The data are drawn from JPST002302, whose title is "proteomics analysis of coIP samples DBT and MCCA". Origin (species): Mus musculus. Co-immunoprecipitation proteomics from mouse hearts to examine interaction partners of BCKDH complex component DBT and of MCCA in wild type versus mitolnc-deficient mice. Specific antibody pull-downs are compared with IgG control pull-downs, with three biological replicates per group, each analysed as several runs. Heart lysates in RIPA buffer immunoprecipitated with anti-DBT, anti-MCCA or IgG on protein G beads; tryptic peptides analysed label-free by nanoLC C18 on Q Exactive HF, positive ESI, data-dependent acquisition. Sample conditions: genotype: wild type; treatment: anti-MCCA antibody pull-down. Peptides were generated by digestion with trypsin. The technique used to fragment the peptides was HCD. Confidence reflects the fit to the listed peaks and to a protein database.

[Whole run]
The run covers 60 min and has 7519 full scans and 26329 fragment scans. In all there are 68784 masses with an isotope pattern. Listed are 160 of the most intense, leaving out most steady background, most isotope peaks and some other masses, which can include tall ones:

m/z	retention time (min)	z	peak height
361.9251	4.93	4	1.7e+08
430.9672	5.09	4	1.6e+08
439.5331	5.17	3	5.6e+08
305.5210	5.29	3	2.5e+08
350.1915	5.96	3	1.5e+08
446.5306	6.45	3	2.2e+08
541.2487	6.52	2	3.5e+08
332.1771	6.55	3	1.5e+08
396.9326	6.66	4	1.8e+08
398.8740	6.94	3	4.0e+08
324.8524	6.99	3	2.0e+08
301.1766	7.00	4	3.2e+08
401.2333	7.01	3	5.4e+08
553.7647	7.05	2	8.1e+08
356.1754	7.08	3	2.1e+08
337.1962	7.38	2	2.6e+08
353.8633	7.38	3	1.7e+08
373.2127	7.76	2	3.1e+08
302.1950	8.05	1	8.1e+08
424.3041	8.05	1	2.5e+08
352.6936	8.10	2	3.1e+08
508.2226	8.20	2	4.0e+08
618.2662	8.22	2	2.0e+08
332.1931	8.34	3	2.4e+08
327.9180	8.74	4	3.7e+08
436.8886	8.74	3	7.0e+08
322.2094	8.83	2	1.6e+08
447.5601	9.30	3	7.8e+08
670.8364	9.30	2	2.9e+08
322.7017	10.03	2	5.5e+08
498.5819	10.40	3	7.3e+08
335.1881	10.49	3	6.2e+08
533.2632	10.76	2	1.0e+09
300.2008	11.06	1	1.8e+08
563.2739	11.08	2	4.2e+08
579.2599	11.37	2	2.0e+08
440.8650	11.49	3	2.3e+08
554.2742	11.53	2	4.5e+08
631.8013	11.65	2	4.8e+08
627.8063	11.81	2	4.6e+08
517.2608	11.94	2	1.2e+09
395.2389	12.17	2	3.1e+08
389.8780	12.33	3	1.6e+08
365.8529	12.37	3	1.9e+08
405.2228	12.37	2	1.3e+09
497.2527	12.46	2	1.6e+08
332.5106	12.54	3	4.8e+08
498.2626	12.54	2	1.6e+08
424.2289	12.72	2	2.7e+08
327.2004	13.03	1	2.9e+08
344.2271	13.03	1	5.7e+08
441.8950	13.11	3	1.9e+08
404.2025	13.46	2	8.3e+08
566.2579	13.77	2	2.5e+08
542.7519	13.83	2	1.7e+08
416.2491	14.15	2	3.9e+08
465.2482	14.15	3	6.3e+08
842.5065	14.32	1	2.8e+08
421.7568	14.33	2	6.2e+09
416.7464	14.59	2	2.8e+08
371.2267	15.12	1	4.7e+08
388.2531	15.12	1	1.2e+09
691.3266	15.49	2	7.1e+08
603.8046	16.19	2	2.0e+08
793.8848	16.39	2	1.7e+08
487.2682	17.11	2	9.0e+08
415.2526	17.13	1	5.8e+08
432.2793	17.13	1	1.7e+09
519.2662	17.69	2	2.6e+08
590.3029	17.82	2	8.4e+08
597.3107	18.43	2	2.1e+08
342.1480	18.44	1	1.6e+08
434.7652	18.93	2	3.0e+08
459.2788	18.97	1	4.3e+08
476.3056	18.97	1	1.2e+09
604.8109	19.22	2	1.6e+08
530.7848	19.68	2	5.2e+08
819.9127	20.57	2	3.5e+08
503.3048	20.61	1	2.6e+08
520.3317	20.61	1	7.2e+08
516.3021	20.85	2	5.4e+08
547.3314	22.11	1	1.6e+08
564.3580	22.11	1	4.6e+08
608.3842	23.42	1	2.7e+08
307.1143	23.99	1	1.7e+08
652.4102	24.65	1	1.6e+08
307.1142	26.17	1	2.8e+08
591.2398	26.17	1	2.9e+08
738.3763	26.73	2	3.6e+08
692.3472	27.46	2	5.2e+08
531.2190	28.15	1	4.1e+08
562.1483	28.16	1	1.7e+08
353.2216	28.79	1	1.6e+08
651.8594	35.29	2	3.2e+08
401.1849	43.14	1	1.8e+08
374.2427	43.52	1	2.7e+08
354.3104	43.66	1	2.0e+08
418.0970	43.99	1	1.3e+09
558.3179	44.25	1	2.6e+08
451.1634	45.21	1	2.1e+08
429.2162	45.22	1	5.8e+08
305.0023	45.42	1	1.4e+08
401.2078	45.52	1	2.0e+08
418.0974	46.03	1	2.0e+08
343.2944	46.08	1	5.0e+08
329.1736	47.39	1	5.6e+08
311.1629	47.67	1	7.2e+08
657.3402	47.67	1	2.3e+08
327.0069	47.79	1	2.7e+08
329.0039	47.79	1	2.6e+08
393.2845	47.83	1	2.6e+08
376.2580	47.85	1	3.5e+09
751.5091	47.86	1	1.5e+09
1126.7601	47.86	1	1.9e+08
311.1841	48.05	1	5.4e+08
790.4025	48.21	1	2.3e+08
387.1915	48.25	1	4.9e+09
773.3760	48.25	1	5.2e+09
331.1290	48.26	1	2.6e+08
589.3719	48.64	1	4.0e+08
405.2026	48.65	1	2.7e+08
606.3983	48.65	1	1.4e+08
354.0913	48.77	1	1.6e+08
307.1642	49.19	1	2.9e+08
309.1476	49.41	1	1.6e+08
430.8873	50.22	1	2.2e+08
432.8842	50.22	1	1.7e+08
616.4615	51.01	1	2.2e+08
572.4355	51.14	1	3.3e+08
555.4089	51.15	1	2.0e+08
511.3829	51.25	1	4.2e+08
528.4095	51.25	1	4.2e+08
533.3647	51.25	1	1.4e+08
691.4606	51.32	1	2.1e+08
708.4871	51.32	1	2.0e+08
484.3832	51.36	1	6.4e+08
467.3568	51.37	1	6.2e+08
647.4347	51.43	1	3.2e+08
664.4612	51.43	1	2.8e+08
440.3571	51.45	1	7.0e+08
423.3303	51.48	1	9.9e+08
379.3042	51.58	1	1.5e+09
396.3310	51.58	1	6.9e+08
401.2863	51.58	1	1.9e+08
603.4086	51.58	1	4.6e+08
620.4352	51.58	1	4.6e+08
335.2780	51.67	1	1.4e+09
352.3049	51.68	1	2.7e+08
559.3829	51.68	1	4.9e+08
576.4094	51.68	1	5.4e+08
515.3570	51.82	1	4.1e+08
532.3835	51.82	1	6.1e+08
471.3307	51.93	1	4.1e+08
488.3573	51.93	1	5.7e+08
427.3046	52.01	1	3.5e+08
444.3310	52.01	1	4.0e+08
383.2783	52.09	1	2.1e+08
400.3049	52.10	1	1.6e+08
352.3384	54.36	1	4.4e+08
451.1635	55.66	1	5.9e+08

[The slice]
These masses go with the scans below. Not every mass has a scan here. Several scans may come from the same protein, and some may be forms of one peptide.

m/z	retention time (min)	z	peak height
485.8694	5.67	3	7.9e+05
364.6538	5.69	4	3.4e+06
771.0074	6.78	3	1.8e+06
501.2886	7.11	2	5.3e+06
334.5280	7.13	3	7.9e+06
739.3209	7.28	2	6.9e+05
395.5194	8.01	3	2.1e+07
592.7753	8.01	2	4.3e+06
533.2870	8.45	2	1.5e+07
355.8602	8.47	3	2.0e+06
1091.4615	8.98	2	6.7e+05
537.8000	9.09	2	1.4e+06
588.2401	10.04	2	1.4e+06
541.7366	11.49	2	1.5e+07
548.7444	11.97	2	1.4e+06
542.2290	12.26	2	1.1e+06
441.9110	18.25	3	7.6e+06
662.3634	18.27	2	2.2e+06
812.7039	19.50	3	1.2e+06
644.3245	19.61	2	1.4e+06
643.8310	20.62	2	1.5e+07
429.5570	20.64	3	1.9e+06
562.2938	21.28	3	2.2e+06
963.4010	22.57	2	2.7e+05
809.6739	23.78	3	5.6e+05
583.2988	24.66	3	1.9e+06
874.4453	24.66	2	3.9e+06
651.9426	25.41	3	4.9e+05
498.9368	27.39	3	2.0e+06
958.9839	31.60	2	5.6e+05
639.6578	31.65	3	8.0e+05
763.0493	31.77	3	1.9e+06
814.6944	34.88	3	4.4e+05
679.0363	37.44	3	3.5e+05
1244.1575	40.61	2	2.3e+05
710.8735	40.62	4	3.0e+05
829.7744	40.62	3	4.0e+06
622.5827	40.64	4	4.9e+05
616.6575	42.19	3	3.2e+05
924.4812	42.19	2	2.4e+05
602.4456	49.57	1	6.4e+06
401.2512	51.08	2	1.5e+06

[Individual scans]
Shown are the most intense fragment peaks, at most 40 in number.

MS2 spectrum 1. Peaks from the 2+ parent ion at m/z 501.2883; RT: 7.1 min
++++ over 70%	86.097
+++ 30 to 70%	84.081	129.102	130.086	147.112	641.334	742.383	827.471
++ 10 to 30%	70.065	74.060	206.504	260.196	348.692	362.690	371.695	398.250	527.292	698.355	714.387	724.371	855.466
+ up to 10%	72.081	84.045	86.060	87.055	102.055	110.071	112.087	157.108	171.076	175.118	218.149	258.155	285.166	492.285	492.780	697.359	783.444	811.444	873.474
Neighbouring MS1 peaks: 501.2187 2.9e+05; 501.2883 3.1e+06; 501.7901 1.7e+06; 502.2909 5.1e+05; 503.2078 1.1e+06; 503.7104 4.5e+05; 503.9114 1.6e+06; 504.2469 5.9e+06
Interpreted peaks: 86.097 = Imm-L/I, 147.112 = y1, 129.102 = y1-H2O, 130.086 = y1-NH3, 84.081 = Imm-K-NH3, 742.383 = b6, 641.334 = b5, 827.471 = a7, 714.387 = a6, 74.060 = Imm-T, 527.292 = b4, 855.466 = b7, 724.371 = b6-H2O, 371.695 = b6++, 260.196 = y2, 398.250 = b3, 362.690 = b6-H2O++, 492.285 = precursor-H2O++, 492.780 = precursor-NH3++, 87.055 = Imm-N, 84.045 = Imm-E-H2O, 285.166 = b2, 102.055 = Imm-E, 112.087 = Imm-R-NH3
Best hit: RQIENTLK
Probability correct: 99%
Alternative assignments: none
Source protein: Laminin subunit alpha-2 (Lama2, Q60675)

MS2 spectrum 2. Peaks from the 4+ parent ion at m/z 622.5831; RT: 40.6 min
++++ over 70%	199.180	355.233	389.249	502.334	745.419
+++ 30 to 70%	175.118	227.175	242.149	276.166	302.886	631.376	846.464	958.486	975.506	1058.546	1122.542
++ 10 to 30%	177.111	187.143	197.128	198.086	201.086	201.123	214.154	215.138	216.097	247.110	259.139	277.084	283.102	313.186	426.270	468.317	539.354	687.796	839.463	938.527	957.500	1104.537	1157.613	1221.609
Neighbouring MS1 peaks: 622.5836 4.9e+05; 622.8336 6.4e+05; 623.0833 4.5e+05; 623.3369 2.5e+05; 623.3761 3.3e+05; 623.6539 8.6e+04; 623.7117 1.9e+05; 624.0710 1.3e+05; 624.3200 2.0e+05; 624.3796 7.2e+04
Interpreted peaks: 389.249 = y3, 745.419 = y6, 502.334 = y4, 355.233 = b3, 199.180 = a2, 975.506 = y8, 631.376 = y5, 846.464 = y7, 1058.546 = y9-CH4SO, 227.175 = b2, 242.149 = int. IQ, 175.118 = y1, 276.166 = y2, 958.486 = y8-NH3, 1122.542 = y9, 216.097 = int. NT, 215.138 = int. TL, 1157.613 = y10-CH4SO, 277.084 = int. M[+15.9949]E, 197.128 = int. TL-H2O, 187.143 = int. TL-CO, 468.317 = b4, 1104.537 = y9-H2O, 426.270 = int. IQLA, 1221.609 = y10, 201.086 = int. AE, 247.110 = int. VM[+15.9949], 539.354 = b5, 313.186 = int. QLA, 198.086 = int. NT-H2O, 839.463 = b8, 938.527 = b9, 957.500 = y8-H2O, 259.139 = y2-NH3, 214.154 = int. IQ-CO
Best hit: LIQLAEGNVNTLVM[+15.9949]ETNELLTR
Probability correct: 99%
Alternative assignments: none
Source protein: Laminin subunit alpha-2 (Lama2, Q60675)

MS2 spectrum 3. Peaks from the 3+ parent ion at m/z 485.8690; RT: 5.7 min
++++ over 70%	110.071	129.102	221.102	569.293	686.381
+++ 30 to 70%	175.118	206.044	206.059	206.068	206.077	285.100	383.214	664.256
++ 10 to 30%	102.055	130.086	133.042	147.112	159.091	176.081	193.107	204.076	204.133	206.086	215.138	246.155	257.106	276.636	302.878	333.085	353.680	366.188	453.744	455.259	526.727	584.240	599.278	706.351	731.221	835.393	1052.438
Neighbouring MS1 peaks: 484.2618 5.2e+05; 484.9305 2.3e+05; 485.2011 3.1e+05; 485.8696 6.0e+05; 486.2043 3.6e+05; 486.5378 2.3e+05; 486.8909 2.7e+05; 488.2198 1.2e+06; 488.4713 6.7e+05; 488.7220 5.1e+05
Interpreted peaks: 569.293 = y4, 110.071 = Imm-H, 175.118 = y1, 383.214 = y3, 664.256 = y10++, 246.155 = y2, 526.727 = y8++, 159.091 = Imm-W, 706.351 = y5, 584.240 = y9++, 835.393 = y6, 133.042 = Imm-C(cam), 333.085 = int. C[+57.0215]DG, 1052.438 = y8, 276.636 = y4-NH3++, 353.680 = y5++, 366.188 = y3-NH3, 102.055 = Imm-E
Best hit: KC[+57.0215]DGC[+57.0215]EHWHAR
Probability correct: 99%
Alternative assignments: none
Source protein: Laminin subunit alpha-2 (Lama2, Q60675)

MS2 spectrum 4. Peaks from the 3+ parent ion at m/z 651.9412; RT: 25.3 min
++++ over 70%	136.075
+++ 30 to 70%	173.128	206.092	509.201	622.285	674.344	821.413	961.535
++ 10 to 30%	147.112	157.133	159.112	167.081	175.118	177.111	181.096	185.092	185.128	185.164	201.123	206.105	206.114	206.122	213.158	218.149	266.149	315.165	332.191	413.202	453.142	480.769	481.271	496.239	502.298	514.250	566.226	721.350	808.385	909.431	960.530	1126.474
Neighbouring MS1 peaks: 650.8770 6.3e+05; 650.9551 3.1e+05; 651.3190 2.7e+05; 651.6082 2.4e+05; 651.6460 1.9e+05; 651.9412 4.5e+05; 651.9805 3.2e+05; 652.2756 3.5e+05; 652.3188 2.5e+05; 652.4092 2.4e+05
Interpreted peaks: 136.075 = Imm-Y, 674.344 = y7, 821.413 = y8, 332.191 = y3, 201.123 = y2-NH3, 147.112 = y1, 453.142 = b3, 315.165 = y3-NH3, 566.226 = b4, 502.298 = y5, 218.149 = y2
Best hit: YC[+57.0215]ELC[+57.0215]ADGYFGDAVNAK as its M+1 isotope
Probability correct: 99%
Alternative assignments: none
Source protein: Laminin subunit alpha-2 (Lama2, Q60675)

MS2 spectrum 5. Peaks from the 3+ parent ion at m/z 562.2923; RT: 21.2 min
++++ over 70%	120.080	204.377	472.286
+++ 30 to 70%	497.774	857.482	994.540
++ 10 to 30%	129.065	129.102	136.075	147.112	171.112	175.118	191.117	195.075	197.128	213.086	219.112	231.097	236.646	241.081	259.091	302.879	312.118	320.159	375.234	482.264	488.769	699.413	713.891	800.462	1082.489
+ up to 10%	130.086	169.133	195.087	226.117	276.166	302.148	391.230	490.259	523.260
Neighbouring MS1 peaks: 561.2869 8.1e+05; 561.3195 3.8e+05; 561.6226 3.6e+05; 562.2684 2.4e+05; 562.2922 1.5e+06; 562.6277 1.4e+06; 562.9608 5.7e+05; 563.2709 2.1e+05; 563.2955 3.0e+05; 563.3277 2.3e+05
Interpreted peaks: 472.286 = y4, 120.080 = Imm-F, 857.482 = y8, 497.774 = y9++, 994.540 = y9, 175.118 = y1, 231.097 = a2, 241.081 = b2-H2O, 1082.489 = b10-H2O, 236.646 = y4++, 699.413 = y6, 488.769 = y9-H2O++, 713.891 = y13++, 375.234 = y3, 800.462 = y7, 191.117 = int. AF-CO, 312.118 = b3-H2O, 197.128 = int. PV, 320.159 = int. AFT, 259.091 = b2, 219.112 = int. AF, 195.087 = int. HG, 169.133 = int. PV-CO, 276.166 = y2, 302.148 = int. AFT-H2O
Best hit: EEAFTIHGTNLPVTR
Probability correct: 99%
Alternative assignments: none
Source protein: Laminin subunit alpha-2 (Lama2, Q60675)

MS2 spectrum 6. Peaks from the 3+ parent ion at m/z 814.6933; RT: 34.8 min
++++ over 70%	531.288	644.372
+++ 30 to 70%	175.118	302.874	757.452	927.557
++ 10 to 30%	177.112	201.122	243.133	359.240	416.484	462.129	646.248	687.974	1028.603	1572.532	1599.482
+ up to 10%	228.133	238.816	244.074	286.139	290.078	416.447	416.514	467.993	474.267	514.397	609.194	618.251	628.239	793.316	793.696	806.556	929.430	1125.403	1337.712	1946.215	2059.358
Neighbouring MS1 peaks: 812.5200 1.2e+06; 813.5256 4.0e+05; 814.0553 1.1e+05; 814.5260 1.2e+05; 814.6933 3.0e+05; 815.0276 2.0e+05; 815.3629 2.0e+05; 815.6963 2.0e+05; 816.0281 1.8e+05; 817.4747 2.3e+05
Interpreted peaks: 531.288 = y5, 644.372 = y6, 757.452 = y7, 175.118 = y1, 927.557 = y9, 359.240 = y3, 646.248 = b6, 1572.532 = b14, 462.129 = int. C[+57.0215]GDE, 1028.603 = y10, 793.316 = b7, 618.251 = a6, 1125.403 = b10, 474.267 = y4, 628.239 = b6-H2O, 286.139 = int. LGD, 290.078 = int. EC[+57.0215]
Best hit: EGAEC[+57.0215]VFC[+57.0215]GDEC[+57.0215]TGLLLGDLAR
Probability correct: 99%
Alternative assignments: none
Source protein: Laminin subunit alpha-2 (Lama2, Q60675)

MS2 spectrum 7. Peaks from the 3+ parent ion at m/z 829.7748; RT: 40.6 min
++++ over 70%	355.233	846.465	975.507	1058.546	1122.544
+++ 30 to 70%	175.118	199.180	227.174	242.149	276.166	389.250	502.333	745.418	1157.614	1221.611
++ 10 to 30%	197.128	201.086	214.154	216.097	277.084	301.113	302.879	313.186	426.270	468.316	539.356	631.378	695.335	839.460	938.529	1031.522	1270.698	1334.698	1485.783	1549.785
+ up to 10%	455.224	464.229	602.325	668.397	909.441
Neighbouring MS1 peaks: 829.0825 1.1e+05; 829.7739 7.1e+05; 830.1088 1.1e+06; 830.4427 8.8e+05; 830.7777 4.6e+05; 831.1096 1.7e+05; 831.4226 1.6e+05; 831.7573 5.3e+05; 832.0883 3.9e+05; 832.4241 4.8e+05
The same neutral mass as scan 2, at another charge and at about the same time. Recurring here: that scan's y3, y4, y5, y6, y7, y8, y9 and y10.
Interpreted peaks: 355.233 = b3, 1058.546 = y9-CH4SO, 1122.544 = y9, 975.507 = y8, 846.465 = y7, 199.180 = a2, 1157.614 = y10-CH4SO, 1221.611 = y10, 745.418 = y6, 276.166 = y2, 389.250 = y3, 502.333 = y4, 227.174 = b2, 242.149 = int. IQ, 175.118 = y1, 938.529 = b9, 468.316 = b4, 1334.698 = y11, 631.378 = y5, 216.097 = int. NT, 539.356 = b5, 1270.698 = y11-CH4SO, 201.086 = int. AE, 214.154 = int. IQ-CO, 277.084 = int. M[+15.9949]E, 1549.785 = y13, 313.186 = int. QLA, 839.460 = b8, 426.270 = int. IQLA, 301.113 = int. EGN, 1485.783 = y13-CH4SO, 668.397 = b6
Best hit: LIQLAEGNVNTLVM[+15.9949]ETNELLTR
Probability correct: 99%
Alternative assignments: none
Source protein: Laminin subunit alpha-2 (Lama2, Q60675)

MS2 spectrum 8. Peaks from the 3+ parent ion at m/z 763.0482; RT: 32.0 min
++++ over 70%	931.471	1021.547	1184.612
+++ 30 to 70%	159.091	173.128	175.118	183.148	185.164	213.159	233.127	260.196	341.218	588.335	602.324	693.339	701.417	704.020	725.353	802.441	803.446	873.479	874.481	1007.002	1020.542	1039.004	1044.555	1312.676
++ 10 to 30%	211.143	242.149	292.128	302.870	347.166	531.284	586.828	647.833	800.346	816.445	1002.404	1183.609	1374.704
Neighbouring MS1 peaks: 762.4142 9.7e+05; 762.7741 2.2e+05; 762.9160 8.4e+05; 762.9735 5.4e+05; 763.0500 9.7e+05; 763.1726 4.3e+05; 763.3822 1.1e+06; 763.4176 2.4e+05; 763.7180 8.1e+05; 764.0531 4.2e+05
Interpreted peaks: 931.471 = y8, 725.353 = y19+++, 183.148 = a2, 1007.002 = y18-CH4SO++, 1039.004 = y18++, 701.417 = y6, 1044.555 = y9, 260.196 = y2, 588.335 = y5, 211.143 = b2, 1374.704 = y12, 816.445 = y7, 800.346 = b7, 586.828 = y10++
Best hit: LPPM[+15.9949]SEELSDKIDDLAQEIK
Probability correct: 99%
Alternative assignments: none
Source protein: Laminin subunit alpha-2 (Lama2, Q60675)
Likely also present: VIQYFASIAAIGDR (2+), giving 175.118 = y1, 213.159 = b2, 341.218 = b3, 347.166 = y3, 531.284 = y5, 602.324 = y6, 802.441 = y8, 873.479 = y9, 1020.542 = y10, 1183.609 = y11

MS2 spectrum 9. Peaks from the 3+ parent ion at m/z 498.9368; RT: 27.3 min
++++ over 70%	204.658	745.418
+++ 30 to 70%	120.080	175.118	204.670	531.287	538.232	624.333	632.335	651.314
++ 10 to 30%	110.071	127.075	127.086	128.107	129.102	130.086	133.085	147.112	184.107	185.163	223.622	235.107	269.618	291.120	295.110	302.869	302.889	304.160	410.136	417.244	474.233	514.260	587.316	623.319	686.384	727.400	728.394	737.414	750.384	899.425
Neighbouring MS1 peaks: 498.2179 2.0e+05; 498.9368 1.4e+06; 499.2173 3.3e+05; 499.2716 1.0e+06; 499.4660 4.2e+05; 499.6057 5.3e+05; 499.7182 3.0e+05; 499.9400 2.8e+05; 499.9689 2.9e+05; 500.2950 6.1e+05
Interpreted peaks: 745.418 = y6, 632.335 = y5, 531.287 = y4, 651.314 = b5, 538.232 = b4, 120.080 = Imm-F, 175.118 = y1, 474.233 = b4-CH4SO, 623.319 = a5, 727.400 = y6-H2O, 587.316 = b10-H2O++, 304.160 = y2, 750.384 = b6, 269.618 = b4++, 514.260 = y4-NH3, 686.384 = b6-CH4SO, 410.136 = int. DFM[+15.9949], 417.244 = y3, 728.394 = y6-NH3, 295.110 = int. FM[+15.9949]
Best hit: KDFM[+15.9949]IVLTNLER
Probability correct: 99%
Alternative assignments: none
Source protein: Laminin subunit alpha-2 (Lama2, Q60675)

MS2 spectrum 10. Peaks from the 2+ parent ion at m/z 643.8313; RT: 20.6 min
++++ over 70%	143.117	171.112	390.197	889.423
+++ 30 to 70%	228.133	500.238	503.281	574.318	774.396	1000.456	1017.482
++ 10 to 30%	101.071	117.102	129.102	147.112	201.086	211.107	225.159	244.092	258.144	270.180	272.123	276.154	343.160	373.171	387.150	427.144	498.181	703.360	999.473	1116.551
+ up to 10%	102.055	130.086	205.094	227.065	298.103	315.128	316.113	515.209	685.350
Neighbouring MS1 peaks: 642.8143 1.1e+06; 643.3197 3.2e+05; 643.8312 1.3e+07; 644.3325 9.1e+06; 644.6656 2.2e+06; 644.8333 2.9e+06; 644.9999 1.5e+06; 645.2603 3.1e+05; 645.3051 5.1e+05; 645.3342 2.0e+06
Interpreted peaks: 889.423 = y8, 143.117 = a2, 171.112 = b2, 390.197 = y3, 574.318 = y5, 1000.456 = y9-NH3, 774.396 = y7, 500.238 = y9-H2O++, 228.133 = int. VQ, 1017.482 = y9, 503.281 = y4, 703.360 = y6, 270.180 = b3, 244.092 = int. QD, 387.150 = int. DAEA, 373.171 = y3-NH3, 147.112 = y1, 101.071 = Imm-Q, 343.160 = int. VQD, 201.086 = int. AE, 276.154 = y2, 1116.551 = y10, 999.473 = y9-H2O, 258.144 = y2-H2O, 129.102 = y1-H2O, 272.123 = int. AEA, 316.113 = int. DAE, 102.055 = Imm-E, 298.103 = int. DAE-H2O, 685.350 = y6-H2O, 315.128 = int. QDA, 130.086 = y1-NH3
Best hit: GLVQDAEAINEK
Probability correct: 99%
Alternative assignments: none
Source protein: Laminin subunit alpha-2 (Lama2, Q60675)

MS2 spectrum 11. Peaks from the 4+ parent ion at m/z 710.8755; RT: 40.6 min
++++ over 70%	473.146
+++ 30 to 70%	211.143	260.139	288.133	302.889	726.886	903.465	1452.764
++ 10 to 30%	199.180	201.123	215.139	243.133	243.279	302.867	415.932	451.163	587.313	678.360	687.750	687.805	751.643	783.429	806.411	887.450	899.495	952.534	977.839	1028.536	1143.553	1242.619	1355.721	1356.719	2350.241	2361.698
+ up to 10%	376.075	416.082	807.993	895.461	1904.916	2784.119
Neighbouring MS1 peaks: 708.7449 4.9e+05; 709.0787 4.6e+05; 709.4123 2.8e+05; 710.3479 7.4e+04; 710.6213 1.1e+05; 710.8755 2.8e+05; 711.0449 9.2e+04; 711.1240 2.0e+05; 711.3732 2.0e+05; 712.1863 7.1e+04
Interpreted peaks: 726.886 = y13++, 288.133 = b2, 260.139 = a2, 1452.764 = y13, 783.429 = y14++, 678.360 = y12++, 1143.553 = y10, 1028.536 = y9, 1242.619 = y11, 587.313 = y5, 899.495 = y8, 1356.719 = y12 isotope, 1355.721 = y12
Best hit: TWVTLSDEQTILPLVDEALQHTTTK as its M+1 isotope
Probability correct: 90%
Alternative assignments: none
Source protein: Laminin subunit alpha-2 (Lama2, Q60675)

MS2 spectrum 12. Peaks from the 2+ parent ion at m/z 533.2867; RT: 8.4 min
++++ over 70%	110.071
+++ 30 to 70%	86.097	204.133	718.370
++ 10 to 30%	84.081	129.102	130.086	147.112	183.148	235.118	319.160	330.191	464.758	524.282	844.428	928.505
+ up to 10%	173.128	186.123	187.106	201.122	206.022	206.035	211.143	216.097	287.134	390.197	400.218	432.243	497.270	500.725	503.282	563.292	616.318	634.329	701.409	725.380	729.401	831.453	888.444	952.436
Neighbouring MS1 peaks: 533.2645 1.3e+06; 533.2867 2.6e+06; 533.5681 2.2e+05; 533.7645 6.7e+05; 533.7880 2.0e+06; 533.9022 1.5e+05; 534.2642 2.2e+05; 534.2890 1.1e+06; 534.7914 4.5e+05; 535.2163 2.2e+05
Interpreted peaks: 110.071 = Imm-H, 86.097 = Imm-L/I, 204.133 = y2, 718.370 = y7, 129.102 = y1-H2O, 235.118 = b2, 183.148 = int. PI-CO, 319.160 = y3, 84.081 = Imm-K-NH3, 524.282 = precursor-H2O++, 928.505 = y9, 330.191 = b3-H2O, 844.428 = b8-H2O, 147.112 = y1, 464.758 = y9++, 130.086 = y1-NH3, 497.270 = int. PITNA, 503.282 = y5, 634.329 = b6, 287.134 = int. TNA, 831.453 = y8, 186.123 = y2-H2O, 616.318 = b6-H2O, 211.143 = int. PI, 187.106 = y2-NH3, 729.401 = b7-H2O, 400.218 = int. ITNA, 432.243 = y4, 216.097 = int. TN, 563.292 = b5
Best hit: HPITNAIDGK
Probability correct: 99%
Alternative assignments: none
Source protein: Laminin subunit alpha-2 (Lama2, Q60675)

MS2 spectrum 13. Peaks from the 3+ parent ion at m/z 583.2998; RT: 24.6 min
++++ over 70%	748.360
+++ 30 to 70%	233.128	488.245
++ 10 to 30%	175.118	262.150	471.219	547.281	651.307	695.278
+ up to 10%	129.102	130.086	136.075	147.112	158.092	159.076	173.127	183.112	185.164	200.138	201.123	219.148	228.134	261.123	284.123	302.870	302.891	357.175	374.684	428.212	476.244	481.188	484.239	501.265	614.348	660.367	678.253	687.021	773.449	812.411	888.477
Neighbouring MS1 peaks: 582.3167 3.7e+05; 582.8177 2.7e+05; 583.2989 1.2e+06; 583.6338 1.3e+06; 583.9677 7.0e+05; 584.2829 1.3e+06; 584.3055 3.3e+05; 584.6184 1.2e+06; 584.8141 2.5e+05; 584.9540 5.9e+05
Interpreted peaks: 748.360 = y6, 488.245 = y4, 233.128 = int. PY-CO, 175.118 = y1, 471.219 = y4-NH3, 651.307 = y5, 374.684 = y6++, 136.075 = Imm-Y, 201.123 = b2, 261.123 = int. PY, 228.134 = int. NL, 501.265 = b5, 173.127 = a2, 357.175 = int. NLE, 183.112 = b2-H2O, 812.411 = b8-H2O, 484.239 = b5-NH3, 158.092 = y1-NH3, 159.076 = int. SA, 614.348 = b6, 200.138 = int. NL-CO
Best hit: LSSVNLESAVPYPTDR
Probability correct: 90%
Alternative assignments: none
Source protein: Laminin subunit alpha-2 (Lama2, Q60675)
Likely also present: YVM[+15.9949]GNNPADLLAVDSR (3+), giving 262.150 = y2, 476.244 = y4, 547.281 = y5, 660.367 = y6, 695.278 = b6, 773.449 = y7, 888.477 = y8

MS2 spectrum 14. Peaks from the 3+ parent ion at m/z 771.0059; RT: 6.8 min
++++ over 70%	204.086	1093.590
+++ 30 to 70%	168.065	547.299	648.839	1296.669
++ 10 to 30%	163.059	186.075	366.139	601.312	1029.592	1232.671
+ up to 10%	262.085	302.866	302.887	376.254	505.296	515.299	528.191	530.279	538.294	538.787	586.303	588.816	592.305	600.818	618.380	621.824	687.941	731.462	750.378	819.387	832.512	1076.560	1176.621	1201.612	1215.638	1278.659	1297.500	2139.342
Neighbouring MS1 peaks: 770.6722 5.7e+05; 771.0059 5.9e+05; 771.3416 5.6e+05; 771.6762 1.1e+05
Interpreted peaks: 204.086 = oxonium HexNAc, 1093.590 = Y0, 1296.669 = Y1, 547.299 = Y0++, 648.839 = Y1++, 168.065 = oxonium HexNAc-2H2O, 186.075 = oxonium HexNAc-H2O, 366.139 = oxonium HexHexNAc, 832.512 = y7, 618.380 = y5, 376.254 = y3, 750.378 = Y2++, 262.085 = b2, 528.191 = oxonium Hex2HexNAc, 731.462 = y6, 505.296 = y4, 819.387 = b7
Best hit: N[+1216.4229]M[+15.9949]TILETKK as its M+1 isotope
Probability correct: 90%
Alternative assignments: none
Source protein: Laminin subunit alpha-2 (Lama2, Q60675)

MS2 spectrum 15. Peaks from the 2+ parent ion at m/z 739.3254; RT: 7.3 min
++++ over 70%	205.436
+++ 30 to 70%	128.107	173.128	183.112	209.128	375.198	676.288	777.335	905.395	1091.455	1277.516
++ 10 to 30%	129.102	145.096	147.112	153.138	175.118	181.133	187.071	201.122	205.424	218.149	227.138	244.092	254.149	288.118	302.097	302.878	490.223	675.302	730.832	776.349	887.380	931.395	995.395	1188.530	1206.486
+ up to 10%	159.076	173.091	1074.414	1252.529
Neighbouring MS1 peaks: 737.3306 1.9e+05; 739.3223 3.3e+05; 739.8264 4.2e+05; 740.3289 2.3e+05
Interpreted peaks: 183.112 = b2-H2O, 1091.455 = y10, 777.335 = y7, 173.128 = a2, 676.288 = y6, 1277.516 = y12, 905.395 = y8, 375.198 = y3, 1206.486 = y11, 201.122 = b2, 254.149 = b3-H2O, 175.118 = y1, 145.096 = int. TA-CO, 187.071 = int. AD, 288.118 = int. TAD, 887.380 = y8-H2O, 244.092 = int. ADG, 490.223 = y4, 302.097 = int. DGE, 173.091 = int. TA, 159.076 = int. TG
Best hit: VTADGEQTGQ[+0.9840]DAER
Probability correct: 80%
Alternative assignments: VTADGEQ[+0.9840]TGQDAER (prob. 20%)
The site of the modification is ambiguous.
Source protein: Laminin subunit alpha-2 (Lama2, Q60675)

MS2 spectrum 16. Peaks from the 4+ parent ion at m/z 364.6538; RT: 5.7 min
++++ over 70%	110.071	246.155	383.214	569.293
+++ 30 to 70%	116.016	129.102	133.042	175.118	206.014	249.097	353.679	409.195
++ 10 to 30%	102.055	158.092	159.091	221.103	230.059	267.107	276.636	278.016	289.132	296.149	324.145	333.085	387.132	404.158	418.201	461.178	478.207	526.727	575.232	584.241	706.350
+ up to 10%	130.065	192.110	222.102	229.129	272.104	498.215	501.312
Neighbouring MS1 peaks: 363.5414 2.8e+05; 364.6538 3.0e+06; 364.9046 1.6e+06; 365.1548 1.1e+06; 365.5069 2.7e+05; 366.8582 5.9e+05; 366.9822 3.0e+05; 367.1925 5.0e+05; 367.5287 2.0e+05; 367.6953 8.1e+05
The same neutral mass as scan 3, in a different charge state and at about the same time. The peaks in common include that scan's y1, y2, y3, y4, y5, y5++, y8++ and y9++.
Interpreted peaks: 110.071 = Imm-H, 569.293 = y4, 383.214 = y3, 246.155 = y2, 175.118 = y1, 353.679 = y5++, 133.042 = Imm-C(cam), 249.097 = int. EH-H2O, 409.195 = y6-H2O++, 159.091 = Imm-W, 526.727 = y8++, 706.350 = y5, 324.145 = int. HW, 276.636 = y4-NH3++, 267.107 = int. EH, 102.055 = Imm-E, 296.149 = int. HW-CO, 333.085 = int. C[+57.0215]DG, 387.132 = b3-NH3, 461.178 = b4, 584.241 = y9++, 418.201 = y6++, 404.158 = b3, 575.232 = y9-H2O++, 158.092 = y1-NH3, 289.132 = b2, 192.110 = y3++, 272.104 = b2-NH3, 498.215 = y7++, 229.129 = y2-NH3
Best hit: KC[+57.0215]DGC[+57.0215]EHWHAR
Probability correct: 99%
Alternative assignments: none
Source protein: Laminin subunit alpha-2 (Lama2, Q60675)

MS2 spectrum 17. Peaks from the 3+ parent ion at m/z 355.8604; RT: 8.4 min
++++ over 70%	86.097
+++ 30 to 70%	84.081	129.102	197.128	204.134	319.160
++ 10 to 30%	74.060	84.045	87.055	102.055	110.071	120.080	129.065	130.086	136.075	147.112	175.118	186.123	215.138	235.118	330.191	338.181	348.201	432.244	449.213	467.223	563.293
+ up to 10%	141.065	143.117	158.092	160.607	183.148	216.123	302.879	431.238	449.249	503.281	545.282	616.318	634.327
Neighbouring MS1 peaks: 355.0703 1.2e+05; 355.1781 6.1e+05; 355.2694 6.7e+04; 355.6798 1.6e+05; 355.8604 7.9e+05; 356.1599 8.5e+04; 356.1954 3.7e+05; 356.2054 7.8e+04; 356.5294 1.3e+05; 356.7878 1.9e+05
The same neutral mass as scan 12, at another charge and at about the same time. The peaks in common include scan 12's b2, b5, b6, y1, y2, y3, y4 and y5.
Interpreted peaks: 86.097 = Imm-L/I, 197.128 = int. IT-H2O, 204.134 = y2, 129.102 = y1-H2O, 319.160 = y3, 84.081 = Imm-K-NH3, 235.118 = b2, 147.112 = y1, 110.071 = Imm-H, 330.191 = b3-H2O, 74.060 = y1++, 130.086 = y1-NH3, 87.055 = Imm-N, 348.201 = b3, 432.244 = y4, 186.123 = y2-H2O, 563.293 = b5, 215.138 = int. IT, 634.327 = b6, 431.238 = b4-H2O, 449.249 = b4, 545.282 = b5-H2O, 616.318 = b6-H2O, 503.281 = y5, 216.123 = b4-H2O++
Best hit: HPITNAIDGK
Probability correct: 99%
Alternative assignments: none
Source protein: Laminin subunit alpha-2 (Lama2, Q60675)

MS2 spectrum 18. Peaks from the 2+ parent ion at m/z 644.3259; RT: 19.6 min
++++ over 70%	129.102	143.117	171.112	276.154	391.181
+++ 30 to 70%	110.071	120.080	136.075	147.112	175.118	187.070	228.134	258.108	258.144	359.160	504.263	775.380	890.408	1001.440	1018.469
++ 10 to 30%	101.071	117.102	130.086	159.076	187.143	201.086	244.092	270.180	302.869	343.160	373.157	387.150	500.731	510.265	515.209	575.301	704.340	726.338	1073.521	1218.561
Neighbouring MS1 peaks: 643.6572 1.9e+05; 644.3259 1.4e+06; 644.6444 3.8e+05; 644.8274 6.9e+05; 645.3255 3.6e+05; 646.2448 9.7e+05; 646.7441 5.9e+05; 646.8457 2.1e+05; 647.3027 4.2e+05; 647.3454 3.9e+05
Compared with scan 10, this peptide measures about 0.99 Da heavier. Recurring here: that scan's b2, b3, y1 and y2. Shifted by that mass: scan 10's y3 to 391.181, y4 to 504.263, y5 to 575.301, y6 to 704.340, y7 to 775.380.
Interpreted peaks: 129.102 = y1-H2O, 276.154 = y2, 391.181 = y3, 171.112 = b2, 143.117 = a2, 890.408 = y8, 258.144 = y2-H2O, 187.070 = int. DA, 147.112 = y1, 228.134 = int. VQ, 1001.440 = y9-NH3, 1018.469 = y9, 504.263 = y4, 775.380 = y7, 130.086 = y1-NH3, 575.301 = y5, 159.076 = int. DA-CO, 101.071 = Imm-Q, 270.180 = b3, 500.731 = y9-H2O++, 704.340 = y6, 244.092 = int. QD, 201.086 = int. AE, 387.150 = int. DAEA, 343.160 = int. VQD
Best hit: GLVQDAEAIN[+0.9840]EK
Probability correct: 99%
Alternative assignments: none
Source protein: Laminin subunit alpha-2 (Lama2, Q60675)

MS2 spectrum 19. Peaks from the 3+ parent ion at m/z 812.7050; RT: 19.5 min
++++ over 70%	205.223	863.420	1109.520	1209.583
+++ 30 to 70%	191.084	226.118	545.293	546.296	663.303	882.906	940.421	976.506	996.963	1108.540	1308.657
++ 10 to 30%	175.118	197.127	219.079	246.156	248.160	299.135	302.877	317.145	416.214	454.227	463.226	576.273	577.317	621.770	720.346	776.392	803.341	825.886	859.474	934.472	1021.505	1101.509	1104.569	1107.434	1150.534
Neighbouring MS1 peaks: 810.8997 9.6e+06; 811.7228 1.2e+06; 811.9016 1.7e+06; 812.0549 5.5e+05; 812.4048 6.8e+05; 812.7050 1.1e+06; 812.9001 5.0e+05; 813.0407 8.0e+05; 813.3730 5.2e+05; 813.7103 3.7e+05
Interpreted peaks: 1109.520 = y20++, 863.420 = y8, 191.084 = a2, 226.118 = int. PQ, 663.303 = y6, 976.506 = y9, 996.963 = y18++, 940.421 = y17++, 882.906 = y16++, 1104.569 = y10, 776.392 = y7, 246.156 = y2, 825.886 = y15++, 576.273 = y5, 219.079 = b2, 175.118 = y1, 454.227 = int. PQLD, 1107.434 = b10
Best hit: M[+15.9949]APQLDNPDSPQQISISNSEAR plus a sodium ion in place of a proton (+21.982 Da), site not determined
Probability correct: 90%
Alternative assignments: none
Source protein: Laminin subunit alpha-2 (Lama2, Q60675)

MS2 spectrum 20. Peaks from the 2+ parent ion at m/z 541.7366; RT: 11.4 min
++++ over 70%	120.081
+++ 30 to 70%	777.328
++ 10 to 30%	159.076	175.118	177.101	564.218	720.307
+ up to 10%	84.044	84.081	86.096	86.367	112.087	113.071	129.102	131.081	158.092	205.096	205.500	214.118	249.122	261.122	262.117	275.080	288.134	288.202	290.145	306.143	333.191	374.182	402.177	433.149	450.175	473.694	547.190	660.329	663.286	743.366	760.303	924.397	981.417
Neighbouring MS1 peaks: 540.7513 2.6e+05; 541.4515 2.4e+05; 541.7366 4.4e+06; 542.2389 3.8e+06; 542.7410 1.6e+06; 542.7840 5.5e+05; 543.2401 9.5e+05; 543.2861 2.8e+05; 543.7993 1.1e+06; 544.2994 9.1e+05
Interpreted peaks: 120.081 = Imm-F, 777.328 = y7, 564.218 = y4, 720.307 = y6, 175.118 = y1, 159.076 = b2, 177.101 = int. GF-CO, 131.081 = a2, 924.397 = y8, 205.096 = int. GF, 663.286 = y5, 981.417 = y9, 262.117 = int. GFG, 450.175 = y3, 547.190 = y4-NH3, 760.303 = y7-NH3, 288.134 = b3-H2O, 290.145 = y2, 433.149 = y3-NH3, 306.143 = b3, 275.080 = int. NC[+57.0215], 214.118 = int. VN, 158.092 = y1-NH3, 112.087 = Imm-R-NH3, 402.177 = b5-H2O
Best hit: TGFGGVNC[+57.0215]DR
Probability correct: 99%
Alternative assignments: none
Source protein: Laminin subunit alpha-2 (Lama2, Q60675)

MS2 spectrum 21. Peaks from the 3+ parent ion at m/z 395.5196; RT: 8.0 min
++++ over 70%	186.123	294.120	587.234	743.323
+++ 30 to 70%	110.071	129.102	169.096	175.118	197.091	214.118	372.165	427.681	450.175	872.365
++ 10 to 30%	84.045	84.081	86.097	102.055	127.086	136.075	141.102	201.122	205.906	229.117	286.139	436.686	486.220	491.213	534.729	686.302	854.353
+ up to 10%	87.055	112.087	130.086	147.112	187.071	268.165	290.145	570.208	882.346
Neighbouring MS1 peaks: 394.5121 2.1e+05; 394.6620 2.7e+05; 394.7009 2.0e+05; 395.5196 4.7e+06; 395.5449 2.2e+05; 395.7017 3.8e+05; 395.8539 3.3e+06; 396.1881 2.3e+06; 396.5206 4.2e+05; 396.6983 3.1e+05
Interpreted peaks: 186.123 = a2, 587.234 = y4, 743.323 = y6, 294.120 = y4++, 450.175 = y3, 175.118 = y1, 872.365 = y7, 427.681 = y7-H2O++, 214.118 = b2, 110.071 = Imm-H, 372.165 = y6++, 197.091 = b2-NH3, 201.122 = int. VE-CO, 436.686 = y7++, 286.139 = int. VEG, 102.055 = Imm-E, 229.117 = int. VE, 534.729 = y9-NH3++, 486.220 = y8++, 84.045 = Imm-E-H2O, 854.353 = y7-H2O, 686.302 = y5, 290.145 = y2, 570.208 = y4-NH3, 112.087 = Imm-R-NH3, 187.071 = int. EG, 87.055 = Imm-N
Best hit: VNVEGVHC[+57.0215]DR
Probability correct: 99%
Alternative assignments: none
Source protein: Laminin subunit alpha-2 (Lama2, Q60675)

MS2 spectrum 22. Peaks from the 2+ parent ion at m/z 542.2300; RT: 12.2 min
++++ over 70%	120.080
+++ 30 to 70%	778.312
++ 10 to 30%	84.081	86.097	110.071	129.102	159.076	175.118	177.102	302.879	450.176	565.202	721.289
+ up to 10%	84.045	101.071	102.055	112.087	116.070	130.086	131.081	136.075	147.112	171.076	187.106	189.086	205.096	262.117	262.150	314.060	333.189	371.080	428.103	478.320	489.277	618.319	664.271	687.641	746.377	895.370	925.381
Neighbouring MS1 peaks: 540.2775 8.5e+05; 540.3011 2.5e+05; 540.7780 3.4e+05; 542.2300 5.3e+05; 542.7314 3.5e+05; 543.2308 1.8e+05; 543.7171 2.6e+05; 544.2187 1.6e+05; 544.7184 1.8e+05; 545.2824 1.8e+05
Compared with scan 20, this peptide measures about 0.99 Da heavier. Recurring here: scan 20's b2, y1 and y3. Moved by the same mass: that scan's y4 to 565.202, y5 to 664.271, y6 to 721.289, y7 to 778.312, y8 to 925.381.
Interpreted peaks: 120.080 = Imm-F, 778.312 = y7, 450.176 = y3, 565.202 = y4, 175.118 = y1, 721.289 = y6, 177.102 = int. GF-CO, 159.076 = b2, 131.081 = a2, 205.096 = int. GF, 262.117 = int. GFG, 925.381 = y8, 664.271 = y5, 112.087 = Imm-R-NH3
Best hit: TGFGGVN[+0.9840]C[+57.0215]DR
Probability correct: 99%
Alternative assignments: none
Source protein: Laminin subunit alpha-2 (Lama2, Q60675)

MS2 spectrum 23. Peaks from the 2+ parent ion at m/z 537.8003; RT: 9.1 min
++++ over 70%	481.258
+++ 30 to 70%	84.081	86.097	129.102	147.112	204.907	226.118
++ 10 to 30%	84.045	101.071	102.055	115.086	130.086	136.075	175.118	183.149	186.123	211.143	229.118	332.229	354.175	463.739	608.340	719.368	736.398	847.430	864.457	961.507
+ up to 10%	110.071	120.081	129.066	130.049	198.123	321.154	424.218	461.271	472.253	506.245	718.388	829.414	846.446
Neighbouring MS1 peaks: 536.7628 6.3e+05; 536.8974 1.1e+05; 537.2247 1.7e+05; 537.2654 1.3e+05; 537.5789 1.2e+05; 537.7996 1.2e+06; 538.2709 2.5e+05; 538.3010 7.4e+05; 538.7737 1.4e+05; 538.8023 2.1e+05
Interpreted peaks: 481.258 = y8++, 129.102 = y1-H2O, 84.081 = Imm-K-NH3, 147.112 = y1, 86.097 = Imm-L/I, 226.118 = int. PQ, 130.086 = y1-NH3, 183.149 = a2, 736.398 = y6, 961.507 = y8, 84.045 = Imm-E-H2O, 864.457 = y7, 332.229 = y3, 186.123 = int. GK, 847.430 = y7-NH3, 102.055 = Imm-E, 608.340 = y5, 719.368 = y6-NH3, 354.175 = int. PQQ, 101.071 = Imm-Q, 211.143 = b2, 120.081 = Imm-F, 472.253 = y8-H2O++, 846.446 = y7-H2O, 461.271 = y4, 198.123 = int. PQ-CO, 424.218 = y7-NH3++, 718.388 = y6-H2O
Best hit: LPQQFEGKK
Probability correct: 99%
Alternative assignments: none
Source protein: Laminin subunit alpha-2 (Lama2, Q60675)

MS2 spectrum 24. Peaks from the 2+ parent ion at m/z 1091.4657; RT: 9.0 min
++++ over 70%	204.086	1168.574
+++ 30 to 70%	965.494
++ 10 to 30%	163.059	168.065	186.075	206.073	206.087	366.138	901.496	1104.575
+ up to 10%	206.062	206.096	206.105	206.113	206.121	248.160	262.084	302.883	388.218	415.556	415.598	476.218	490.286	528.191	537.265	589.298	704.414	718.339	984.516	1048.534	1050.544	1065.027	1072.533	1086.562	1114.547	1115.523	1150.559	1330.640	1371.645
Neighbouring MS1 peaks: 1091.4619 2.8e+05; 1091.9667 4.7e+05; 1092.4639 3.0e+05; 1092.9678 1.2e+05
Interpreted peaks: 204.086 = oxonium HexNAc, 1168.574 = Y1, 965.494 = Y0, 168.065 = oxonium HexNAc-2H2O, 186.075 = oxonium HexNAc-H2O, 366.138 = oxonium HexHexNAc, 490.286 = y4, 248.160 = y2, 704.414 = y6, 1371.645 = Y2, 528.191 = oxonium Hex2HexNAc, 718.339 = b6, 262.084 = b2, 476.218 = b4, 589.298 = b5
Best hit: N[+1216.4229]M[+15.9949]TILETK
Probability correct: 90%
Alternative assignments: none
Source protein: Laminin subunit alpha-2 (Lama2, Q60675)

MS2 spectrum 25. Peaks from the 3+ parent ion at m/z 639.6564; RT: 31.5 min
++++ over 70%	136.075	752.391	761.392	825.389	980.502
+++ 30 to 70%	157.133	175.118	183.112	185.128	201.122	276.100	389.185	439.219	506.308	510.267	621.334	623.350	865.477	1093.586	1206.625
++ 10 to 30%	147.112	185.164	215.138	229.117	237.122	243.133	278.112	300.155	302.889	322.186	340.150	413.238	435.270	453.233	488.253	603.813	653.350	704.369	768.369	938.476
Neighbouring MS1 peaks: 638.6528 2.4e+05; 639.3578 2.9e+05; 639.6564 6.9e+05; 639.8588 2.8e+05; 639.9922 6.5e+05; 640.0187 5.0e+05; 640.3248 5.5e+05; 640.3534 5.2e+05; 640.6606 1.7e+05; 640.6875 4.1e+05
Interpreted peaks: 761.392 = y7-CH4SO, 136.075 = Imm-Y, 825.389 = y7, 621.334 = y5, 506.308 = y4, 175.118 = y1, 389.185 = int. LM[+15.9949]Q, 322.186 = y2, 435.270 = y3, 488.253 = b4, 185.164 = a2, 768.369 = y6, 704.369 = y6-CH4SO, 300.155 = int. DAI, 938.476 = y8
Best hit: VLM[+15.9949]QITYNLGM[+15.9949]DAIFR
Probability correct: 99%
Alternative assignments: none
Source protein: Laminin subunit alpha-2 (Lama2, Q60675)
Likely also present: LALDIEIATYR (2+), giving 185.128 = b2, 413.238 = b4, 510.267 = y4, 623.350 = y5, 752.391 = y6, 865.477 = y7, 980.502 = y8, 1093.586 = y9

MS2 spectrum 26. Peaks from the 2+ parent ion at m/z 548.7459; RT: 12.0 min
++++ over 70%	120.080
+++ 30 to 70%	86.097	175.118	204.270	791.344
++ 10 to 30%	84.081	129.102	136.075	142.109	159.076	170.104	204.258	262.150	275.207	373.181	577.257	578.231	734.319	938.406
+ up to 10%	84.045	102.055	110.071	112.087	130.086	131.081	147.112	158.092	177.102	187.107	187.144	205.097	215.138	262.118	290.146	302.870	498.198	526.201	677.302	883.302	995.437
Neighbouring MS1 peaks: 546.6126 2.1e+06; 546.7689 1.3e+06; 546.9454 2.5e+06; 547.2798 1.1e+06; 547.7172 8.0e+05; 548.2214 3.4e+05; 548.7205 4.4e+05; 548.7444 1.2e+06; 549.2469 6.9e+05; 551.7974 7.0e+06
Against scan 20, this peptide measures about 14.02 Da heavier. The peaks in common include scan 20's b2, y1 and y2. Moved by the same mass: scan 20's y4 to 578.231, y5 to 677.302, y6 to 734.319, y7 to 791.344, y8 to 938.406.
Interpreted peaks: 120.080 = Imm-F, 791.344 = y7, 175.118 = y1, 578.231 = y4, 734.319 = y6, 159.076 = b2, 938.406 = y8, 177.102 = int. GF-CO, 677.302 = y5, 131.081 = a2, 205.097 = int. GF, 262.118 = int. GFG, 112.087 = Imm-R-NH3, 290.146 = y2, 995.437 = y9, 158.092 = y1-NH3
Best hit: TGFGGVNC[+71.0371]DR
Probability correct: 75%
Alternative assignments: none
Source protein: Laminin subunit alpha-2 (Lama2, Q60675), if the peptide is right

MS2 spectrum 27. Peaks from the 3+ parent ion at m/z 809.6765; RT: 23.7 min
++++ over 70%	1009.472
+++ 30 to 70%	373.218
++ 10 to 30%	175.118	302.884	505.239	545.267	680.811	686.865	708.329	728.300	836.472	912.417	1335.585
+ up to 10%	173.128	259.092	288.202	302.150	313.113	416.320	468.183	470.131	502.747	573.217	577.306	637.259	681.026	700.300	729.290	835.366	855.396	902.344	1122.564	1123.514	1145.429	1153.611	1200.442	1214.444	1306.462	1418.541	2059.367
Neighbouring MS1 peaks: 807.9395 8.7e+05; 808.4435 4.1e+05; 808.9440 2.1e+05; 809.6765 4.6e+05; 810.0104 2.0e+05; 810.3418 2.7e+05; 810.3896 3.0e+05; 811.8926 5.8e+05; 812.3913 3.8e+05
Interpreted peaks: 1009.472 = y9, 373.218 = y3, 912.417 = y8, 505.239 = y9++, 728.300 = b7, 708.329 = y6, 175.118 = y1, 545.267 = y5, 1145.429 = b10, 302.150 = int. PGF, 855.396 = y7, 468.183 = b5, 637.259 = int. PGFYGD, 902.344 = b8, 700.300 = a7, 1122.564 = y10, 1418.541 = b12, 573.217 = b10++
Best hit: DHTGGPYC[+71.0371]NEC[+57.0215]LPGFYGDPTR
Probability correct: 90%
Alternative assignments: none
Source protein: Laminin subunit alpha-2 (Lama2, Q60675)

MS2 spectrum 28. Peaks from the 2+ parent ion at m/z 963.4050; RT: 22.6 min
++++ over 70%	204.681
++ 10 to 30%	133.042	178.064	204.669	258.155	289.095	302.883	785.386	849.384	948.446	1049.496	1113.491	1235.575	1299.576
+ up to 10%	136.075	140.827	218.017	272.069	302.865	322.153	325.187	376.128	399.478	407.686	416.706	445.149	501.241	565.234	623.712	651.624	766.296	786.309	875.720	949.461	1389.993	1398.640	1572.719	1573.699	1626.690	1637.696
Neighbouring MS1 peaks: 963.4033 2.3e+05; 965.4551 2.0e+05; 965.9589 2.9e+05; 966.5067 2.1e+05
Interpreted peaks: 289.095 = b2, 1049.496 = y9-CH4SO, 1235.575 = y10-CH4SO, 258.155 = y2-CH4SO, 133.042 = a1, 1113.491 = y9, 785.386 = y7-CH4SO, 849.384 = y7, 948.446 = y8-CH4SO, 1299.576 = y10, 322.153 = y2, 1398.640 = y11-CH4SO, 445.149 = b4-H2O, 376.128 = b3, 136.075 = Imm-Y, 501.241 = y4-CH4SO, 272.069 = b2-NH3, 565.234 = y4
Best hit: C[+57.0215]QSSYWTYGNIQDM[+15.9949]R as its M+1 isotope
Probability correct: 99%
Alternative assignments: none
Source protein: Laminin subunit alpha-2 (Lama2, Q60675)

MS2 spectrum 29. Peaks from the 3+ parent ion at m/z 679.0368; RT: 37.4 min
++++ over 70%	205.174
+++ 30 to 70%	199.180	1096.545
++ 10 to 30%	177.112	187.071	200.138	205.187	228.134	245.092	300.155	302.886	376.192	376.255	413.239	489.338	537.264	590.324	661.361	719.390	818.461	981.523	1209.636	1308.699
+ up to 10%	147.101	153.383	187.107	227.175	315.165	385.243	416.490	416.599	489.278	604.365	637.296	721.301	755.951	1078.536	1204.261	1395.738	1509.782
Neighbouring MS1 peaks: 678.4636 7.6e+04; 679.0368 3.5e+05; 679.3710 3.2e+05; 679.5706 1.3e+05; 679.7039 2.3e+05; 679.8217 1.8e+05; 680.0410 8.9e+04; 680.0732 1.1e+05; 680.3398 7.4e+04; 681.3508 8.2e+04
Interpreted peaks: 199.180 = a2, 1096.545 = y9, 1209.636 = y10, 719.390 = y6, 981.523 = y8, 376.255 = y3, 818.461 = y7, 300.155 = int. LGE, 413.239 = b4, 489.338 = y4, 1308.699 = y11, 1509.782 = y13, 227.175 = b2, 604.365 = y5, 385.243 = a4, 315.165 = int. INS, 1395.738 = y12, 1078.536 = y9-H2O
Best hit: LLGEINSVIDYVDDIKTK
Probability correct: 99%
Alternative assignments: none
Source protein: Laminin subunit alpha-2 (Lama2, Q60675)

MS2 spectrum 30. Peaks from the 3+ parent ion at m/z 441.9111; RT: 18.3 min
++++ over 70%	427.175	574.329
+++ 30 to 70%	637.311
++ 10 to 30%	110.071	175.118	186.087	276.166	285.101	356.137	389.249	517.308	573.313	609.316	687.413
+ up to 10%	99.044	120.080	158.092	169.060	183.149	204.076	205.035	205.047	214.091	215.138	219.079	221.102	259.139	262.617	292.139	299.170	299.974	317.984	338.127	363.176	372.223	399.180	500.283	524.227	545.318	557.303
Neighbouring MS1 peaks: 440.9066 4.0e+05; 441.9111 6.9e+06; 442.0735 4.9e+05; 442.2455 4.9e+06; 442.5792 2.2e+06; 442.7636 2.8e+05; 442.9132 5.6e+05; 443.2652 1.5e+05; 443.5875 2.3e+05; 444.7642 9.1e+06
Interpreted peaks: 574.329 = y5, 427.175 = b4, 637.311 = b6, 687.413 = y6, 175.118 = y1, 389.249 = y3, 110.071 = Imm-H, 356.137 = b3, 186.087 = int. GQ, 285.101 = b2, 609.316 = a6, 573.313 = b6-CH4SO, 517.308 = y4, 276.166 = y2, 557.303 = y5-NH3, 214.091 = b4++, 259.139 = y2-NH3, 262.617 = b5++, 299.170 = int. IGQ, 363.176 = b4-CH4SO, 158.092 = y1-NH3, 372.223 = y3-NH3, 500.283 = y4-NH3, 524.227 = b5, 221.102 = b2-CH4SO, 292.139 = b3-CH4SO, 399.180 = a4, 219.079 = int. M[+15.9949]A, 338.127 = b3-H2O, 215.138 = int. LT
Best hit: HM[+15.9949]AAPLIGQLTR
Probability correct: 99%
Alternative assignments: none
Source protein: Laminin subunit alpha-2 (Lama2, Q60675)

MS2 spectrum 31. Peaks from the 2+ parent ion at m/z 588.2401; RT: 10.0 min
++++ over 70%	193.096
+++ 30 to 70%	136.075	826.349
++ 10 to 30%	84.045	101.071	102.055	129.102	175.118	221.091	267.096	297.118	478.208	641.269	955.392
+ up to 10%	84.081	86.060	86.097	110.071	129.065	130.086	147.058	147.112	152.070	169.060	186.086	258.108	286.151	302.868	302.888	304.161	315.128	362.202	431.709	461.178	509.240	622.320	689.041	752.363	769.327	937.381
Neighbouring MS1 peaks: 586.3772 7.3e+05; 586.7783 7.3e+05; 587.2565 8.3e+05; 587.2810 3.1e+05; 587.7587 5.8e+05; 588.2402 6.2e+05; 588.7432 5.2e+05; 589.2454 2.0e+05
Interpreted peaks: 193.096 = a2, 136.075 = Imm-Y, 826.349 = y6, 955.392 = y7, 641.269 = y4, 221.091 = b2, 175.118 = y1, 478.208 = y3, 84.045 = Imm-E-H2O, 102.055 = Imm-E, 101.071 = Imm-Q, 297.118 = int. EGQ-H2O, 937.381 = y7-H2O, 304.161 = y2, 769.327 = y5, 186.086 = int. GQ, 286.151 = y2-H2O, 315.128 = int. EGQ, 461.178 = y3-NH3
Best hit: GYEGQYC[+71.0371]ER
Probability correct: 75%
Alternative assignments: none
Source protein: Laminin subunit alpha-2 (Lama2, Q60675) (or a close relative), if the peptide is right

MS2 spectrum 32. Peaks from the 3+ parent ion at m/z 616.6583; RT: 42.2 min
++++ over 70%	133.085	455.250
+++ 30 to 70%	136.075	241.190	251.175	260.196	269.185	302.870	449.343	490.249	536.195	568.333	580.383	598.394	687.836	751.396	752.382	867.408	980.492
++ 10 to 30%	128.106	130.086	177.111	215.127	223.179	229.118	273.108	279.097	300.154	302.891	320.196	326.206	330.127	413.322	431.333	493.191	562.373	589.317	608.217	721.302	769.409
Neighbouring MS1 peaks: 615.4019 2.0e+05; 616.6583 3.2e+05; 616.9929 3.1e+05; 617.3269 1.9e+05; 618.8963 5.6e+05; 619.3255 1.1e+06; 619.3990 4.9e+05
Interpreted peaks: 455.250 = b4, 867.408 = y7, 980.492 = y8, 752.382 = y6, 136.075 = Imm-Y, 241.190 = a2, 260.196 = y2, 490.249 = y4, 269.185 = b2, 751.396 = b7-H2O, 568.333 = b5, 251.175 = b2-H2O, 229.118 = int. ID, 589.317 = y5, 128.106 = a1, 769.409 = b7, 493.191 = int. DYVD, 326.206 = b3, 300.154 = int. LGE, 330.127 = int. VDD, 130.086 = y1-NH3, 279.097 = int. DY
Best hit: [+42.0106]-LLGEINSVIDYVDDIK
Probability correct: 85%
Alternative assignments: none
Source protein: Laminin subunit alpha-2 (Lama2, Q60675)

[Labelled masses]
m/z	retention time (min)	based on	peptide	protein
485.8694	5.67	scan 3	KC[+57.0215]DGC[+57.0215]EHWHAR	Lama2
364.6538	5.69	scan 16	KC[+57.0215]DGC[+57.0215]EHWHAR	Lama2
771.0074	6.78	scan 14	N[+1216.4229]M[+15.9949]TILETKK as its M+1 isotope	Lama2
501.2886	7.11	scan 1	RQIENTLK	Lama2
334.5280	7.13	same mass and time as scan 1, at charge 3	RQIENTLK	Lama2
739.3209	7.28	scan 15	VTADGEQTGQ[+0.9840]DAER (site uncertain)	Lama2
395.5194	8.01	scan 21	VNVEGVHC[+57.0215]DR	Lama2
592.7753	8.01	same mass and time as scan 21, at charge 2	VNVEGVHC[+57.0215]DR	Lama2
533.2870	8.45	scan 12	HPITNAIDGK	Lama2
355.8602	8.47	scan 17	HPITNAIDGK	Lama2
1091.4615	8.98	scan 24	N[+1216.4229]M[+15.9949]TILETK	Lama2
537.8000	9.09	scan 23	LPQQFEGKK	Lama2
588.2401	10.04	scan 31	GYEGQYC[+71.0371]ER (uncertain)	Lama2 (or a close relative), if the peptide is right
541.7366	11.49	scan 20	TGFGGVNC[+57.0215]DR	Lama2
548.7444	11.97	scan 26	TGFGGVNC[+71.0371]DR (uncertain)	Lama2, if the peptide is right
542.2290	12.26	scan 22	TGFGGVN[+0.9840]C[+57.0215]DR	Lama2
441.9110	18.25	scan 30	HM[+15.9949]AAPLIGQLTR	Lama2
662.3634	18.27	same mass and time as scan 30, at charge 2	HM[+15.9949]AAPLIGQLTR	Lama2
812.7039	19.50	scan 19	M[+15.9949]APQLDNPDSPQQISISNSEAR with a sodium ion in place of a proton (+21.982 Da) (unlocalised)	Lama2
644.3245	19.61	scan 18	GLVQDAEAIN[+0.9840]EK	Lama2
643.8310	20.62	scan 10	GLVQDAEAINEK	Lama2
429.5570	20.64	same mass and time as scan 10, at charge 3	GLVQDAEAINEK	Lama2
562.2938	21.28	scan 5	EEAFTIHGTNLPVTR	Lama2
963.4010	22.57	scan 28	C[+57.0215]QSSYWTYGNIQDM[+15.9949]R as its M+1 isotope	Lama2
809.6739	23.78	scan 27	DHTGGPYC[+71.0371]NEC[+57.0215]LPGFYGDPTR	Lama2
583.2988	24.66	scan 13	LSSVNLESAVPYPTDR	Lama2
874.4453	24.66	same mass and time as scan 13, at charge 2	LSSVNLESAVPYPTDR	Lama2
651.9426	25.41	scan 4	YC[+57.0215]ELC[+57.0215]ADGYFGDAVNAK as its M+1 isotope	Lama2
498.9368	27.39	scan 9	KDFM[+15.9949]IVLTNLER	Lama2
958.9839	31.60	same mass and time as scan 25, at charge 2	VLM[+15.9949]QITYNLGM[+15.9949]DAIFR	Lama2
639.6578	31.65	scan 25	VLM[+15.9949]QITYNLGM[+15.9949]DAIFR	Lama2
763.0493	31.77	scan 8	LPPM[+15.9949]SEELSDKIDDLAQEIK	Lama2
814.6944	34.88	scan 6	EGAEC[+57.0215]VFC[+57.0215]GDEC[+57.0215]TGLLLGDLAR	Lama2
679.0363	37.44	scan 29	LLGEINSVIDYVDDIKTK	Lama2
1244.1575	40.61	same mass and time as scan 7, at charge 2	LIQLAEGNVNTLVM[+15.9949]ETNELLTR	Lama2
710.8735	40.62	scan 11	TWVTLSDEQTILPLVDEALQHTTTK as its M+1 isotope	Lama2
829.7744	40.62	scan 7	LIQLAEGNVNTLVM[+15.9949]ETNELLTR	Lama2
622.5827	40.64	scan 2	LIQLAEGNVNTLVM[+15.9949]ETNELLTR	Lama2
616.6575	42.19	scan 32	[+42.0106]-LLGEINSVIDYVDDIK	Lama2
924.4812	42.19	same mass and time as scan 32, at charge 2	[+42.0106]-LLGEINSVIDYVDDIK	Lama2
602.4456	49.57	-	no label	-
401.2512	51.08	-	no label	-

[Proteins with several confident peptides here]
- Scans 1, 2, 3, 4, 5, 6, 7, 8, 9, 10, 11, 12, 13, 14, 15, 16, 17, 18, 19, 20, 21, 22, 23, 24, 25, 27, 28, 29, 30 and 32: 25 peptides of Laminin subunit alpha-2 (Lama2, Q60675). These scans cover residues 93-102, 442-451, 523-537, 550-571, 653-711, 774-794, 893-909, 1134-1143, 1180-1204, 1233-1241, 1286-1297, 1552-1584, 1628-1649, 1653-1666, 1680-1691, 1806-1814, 1822-1829 and 1841-1878 of its 3118 residues. Scans 26 and 31 may belong here too.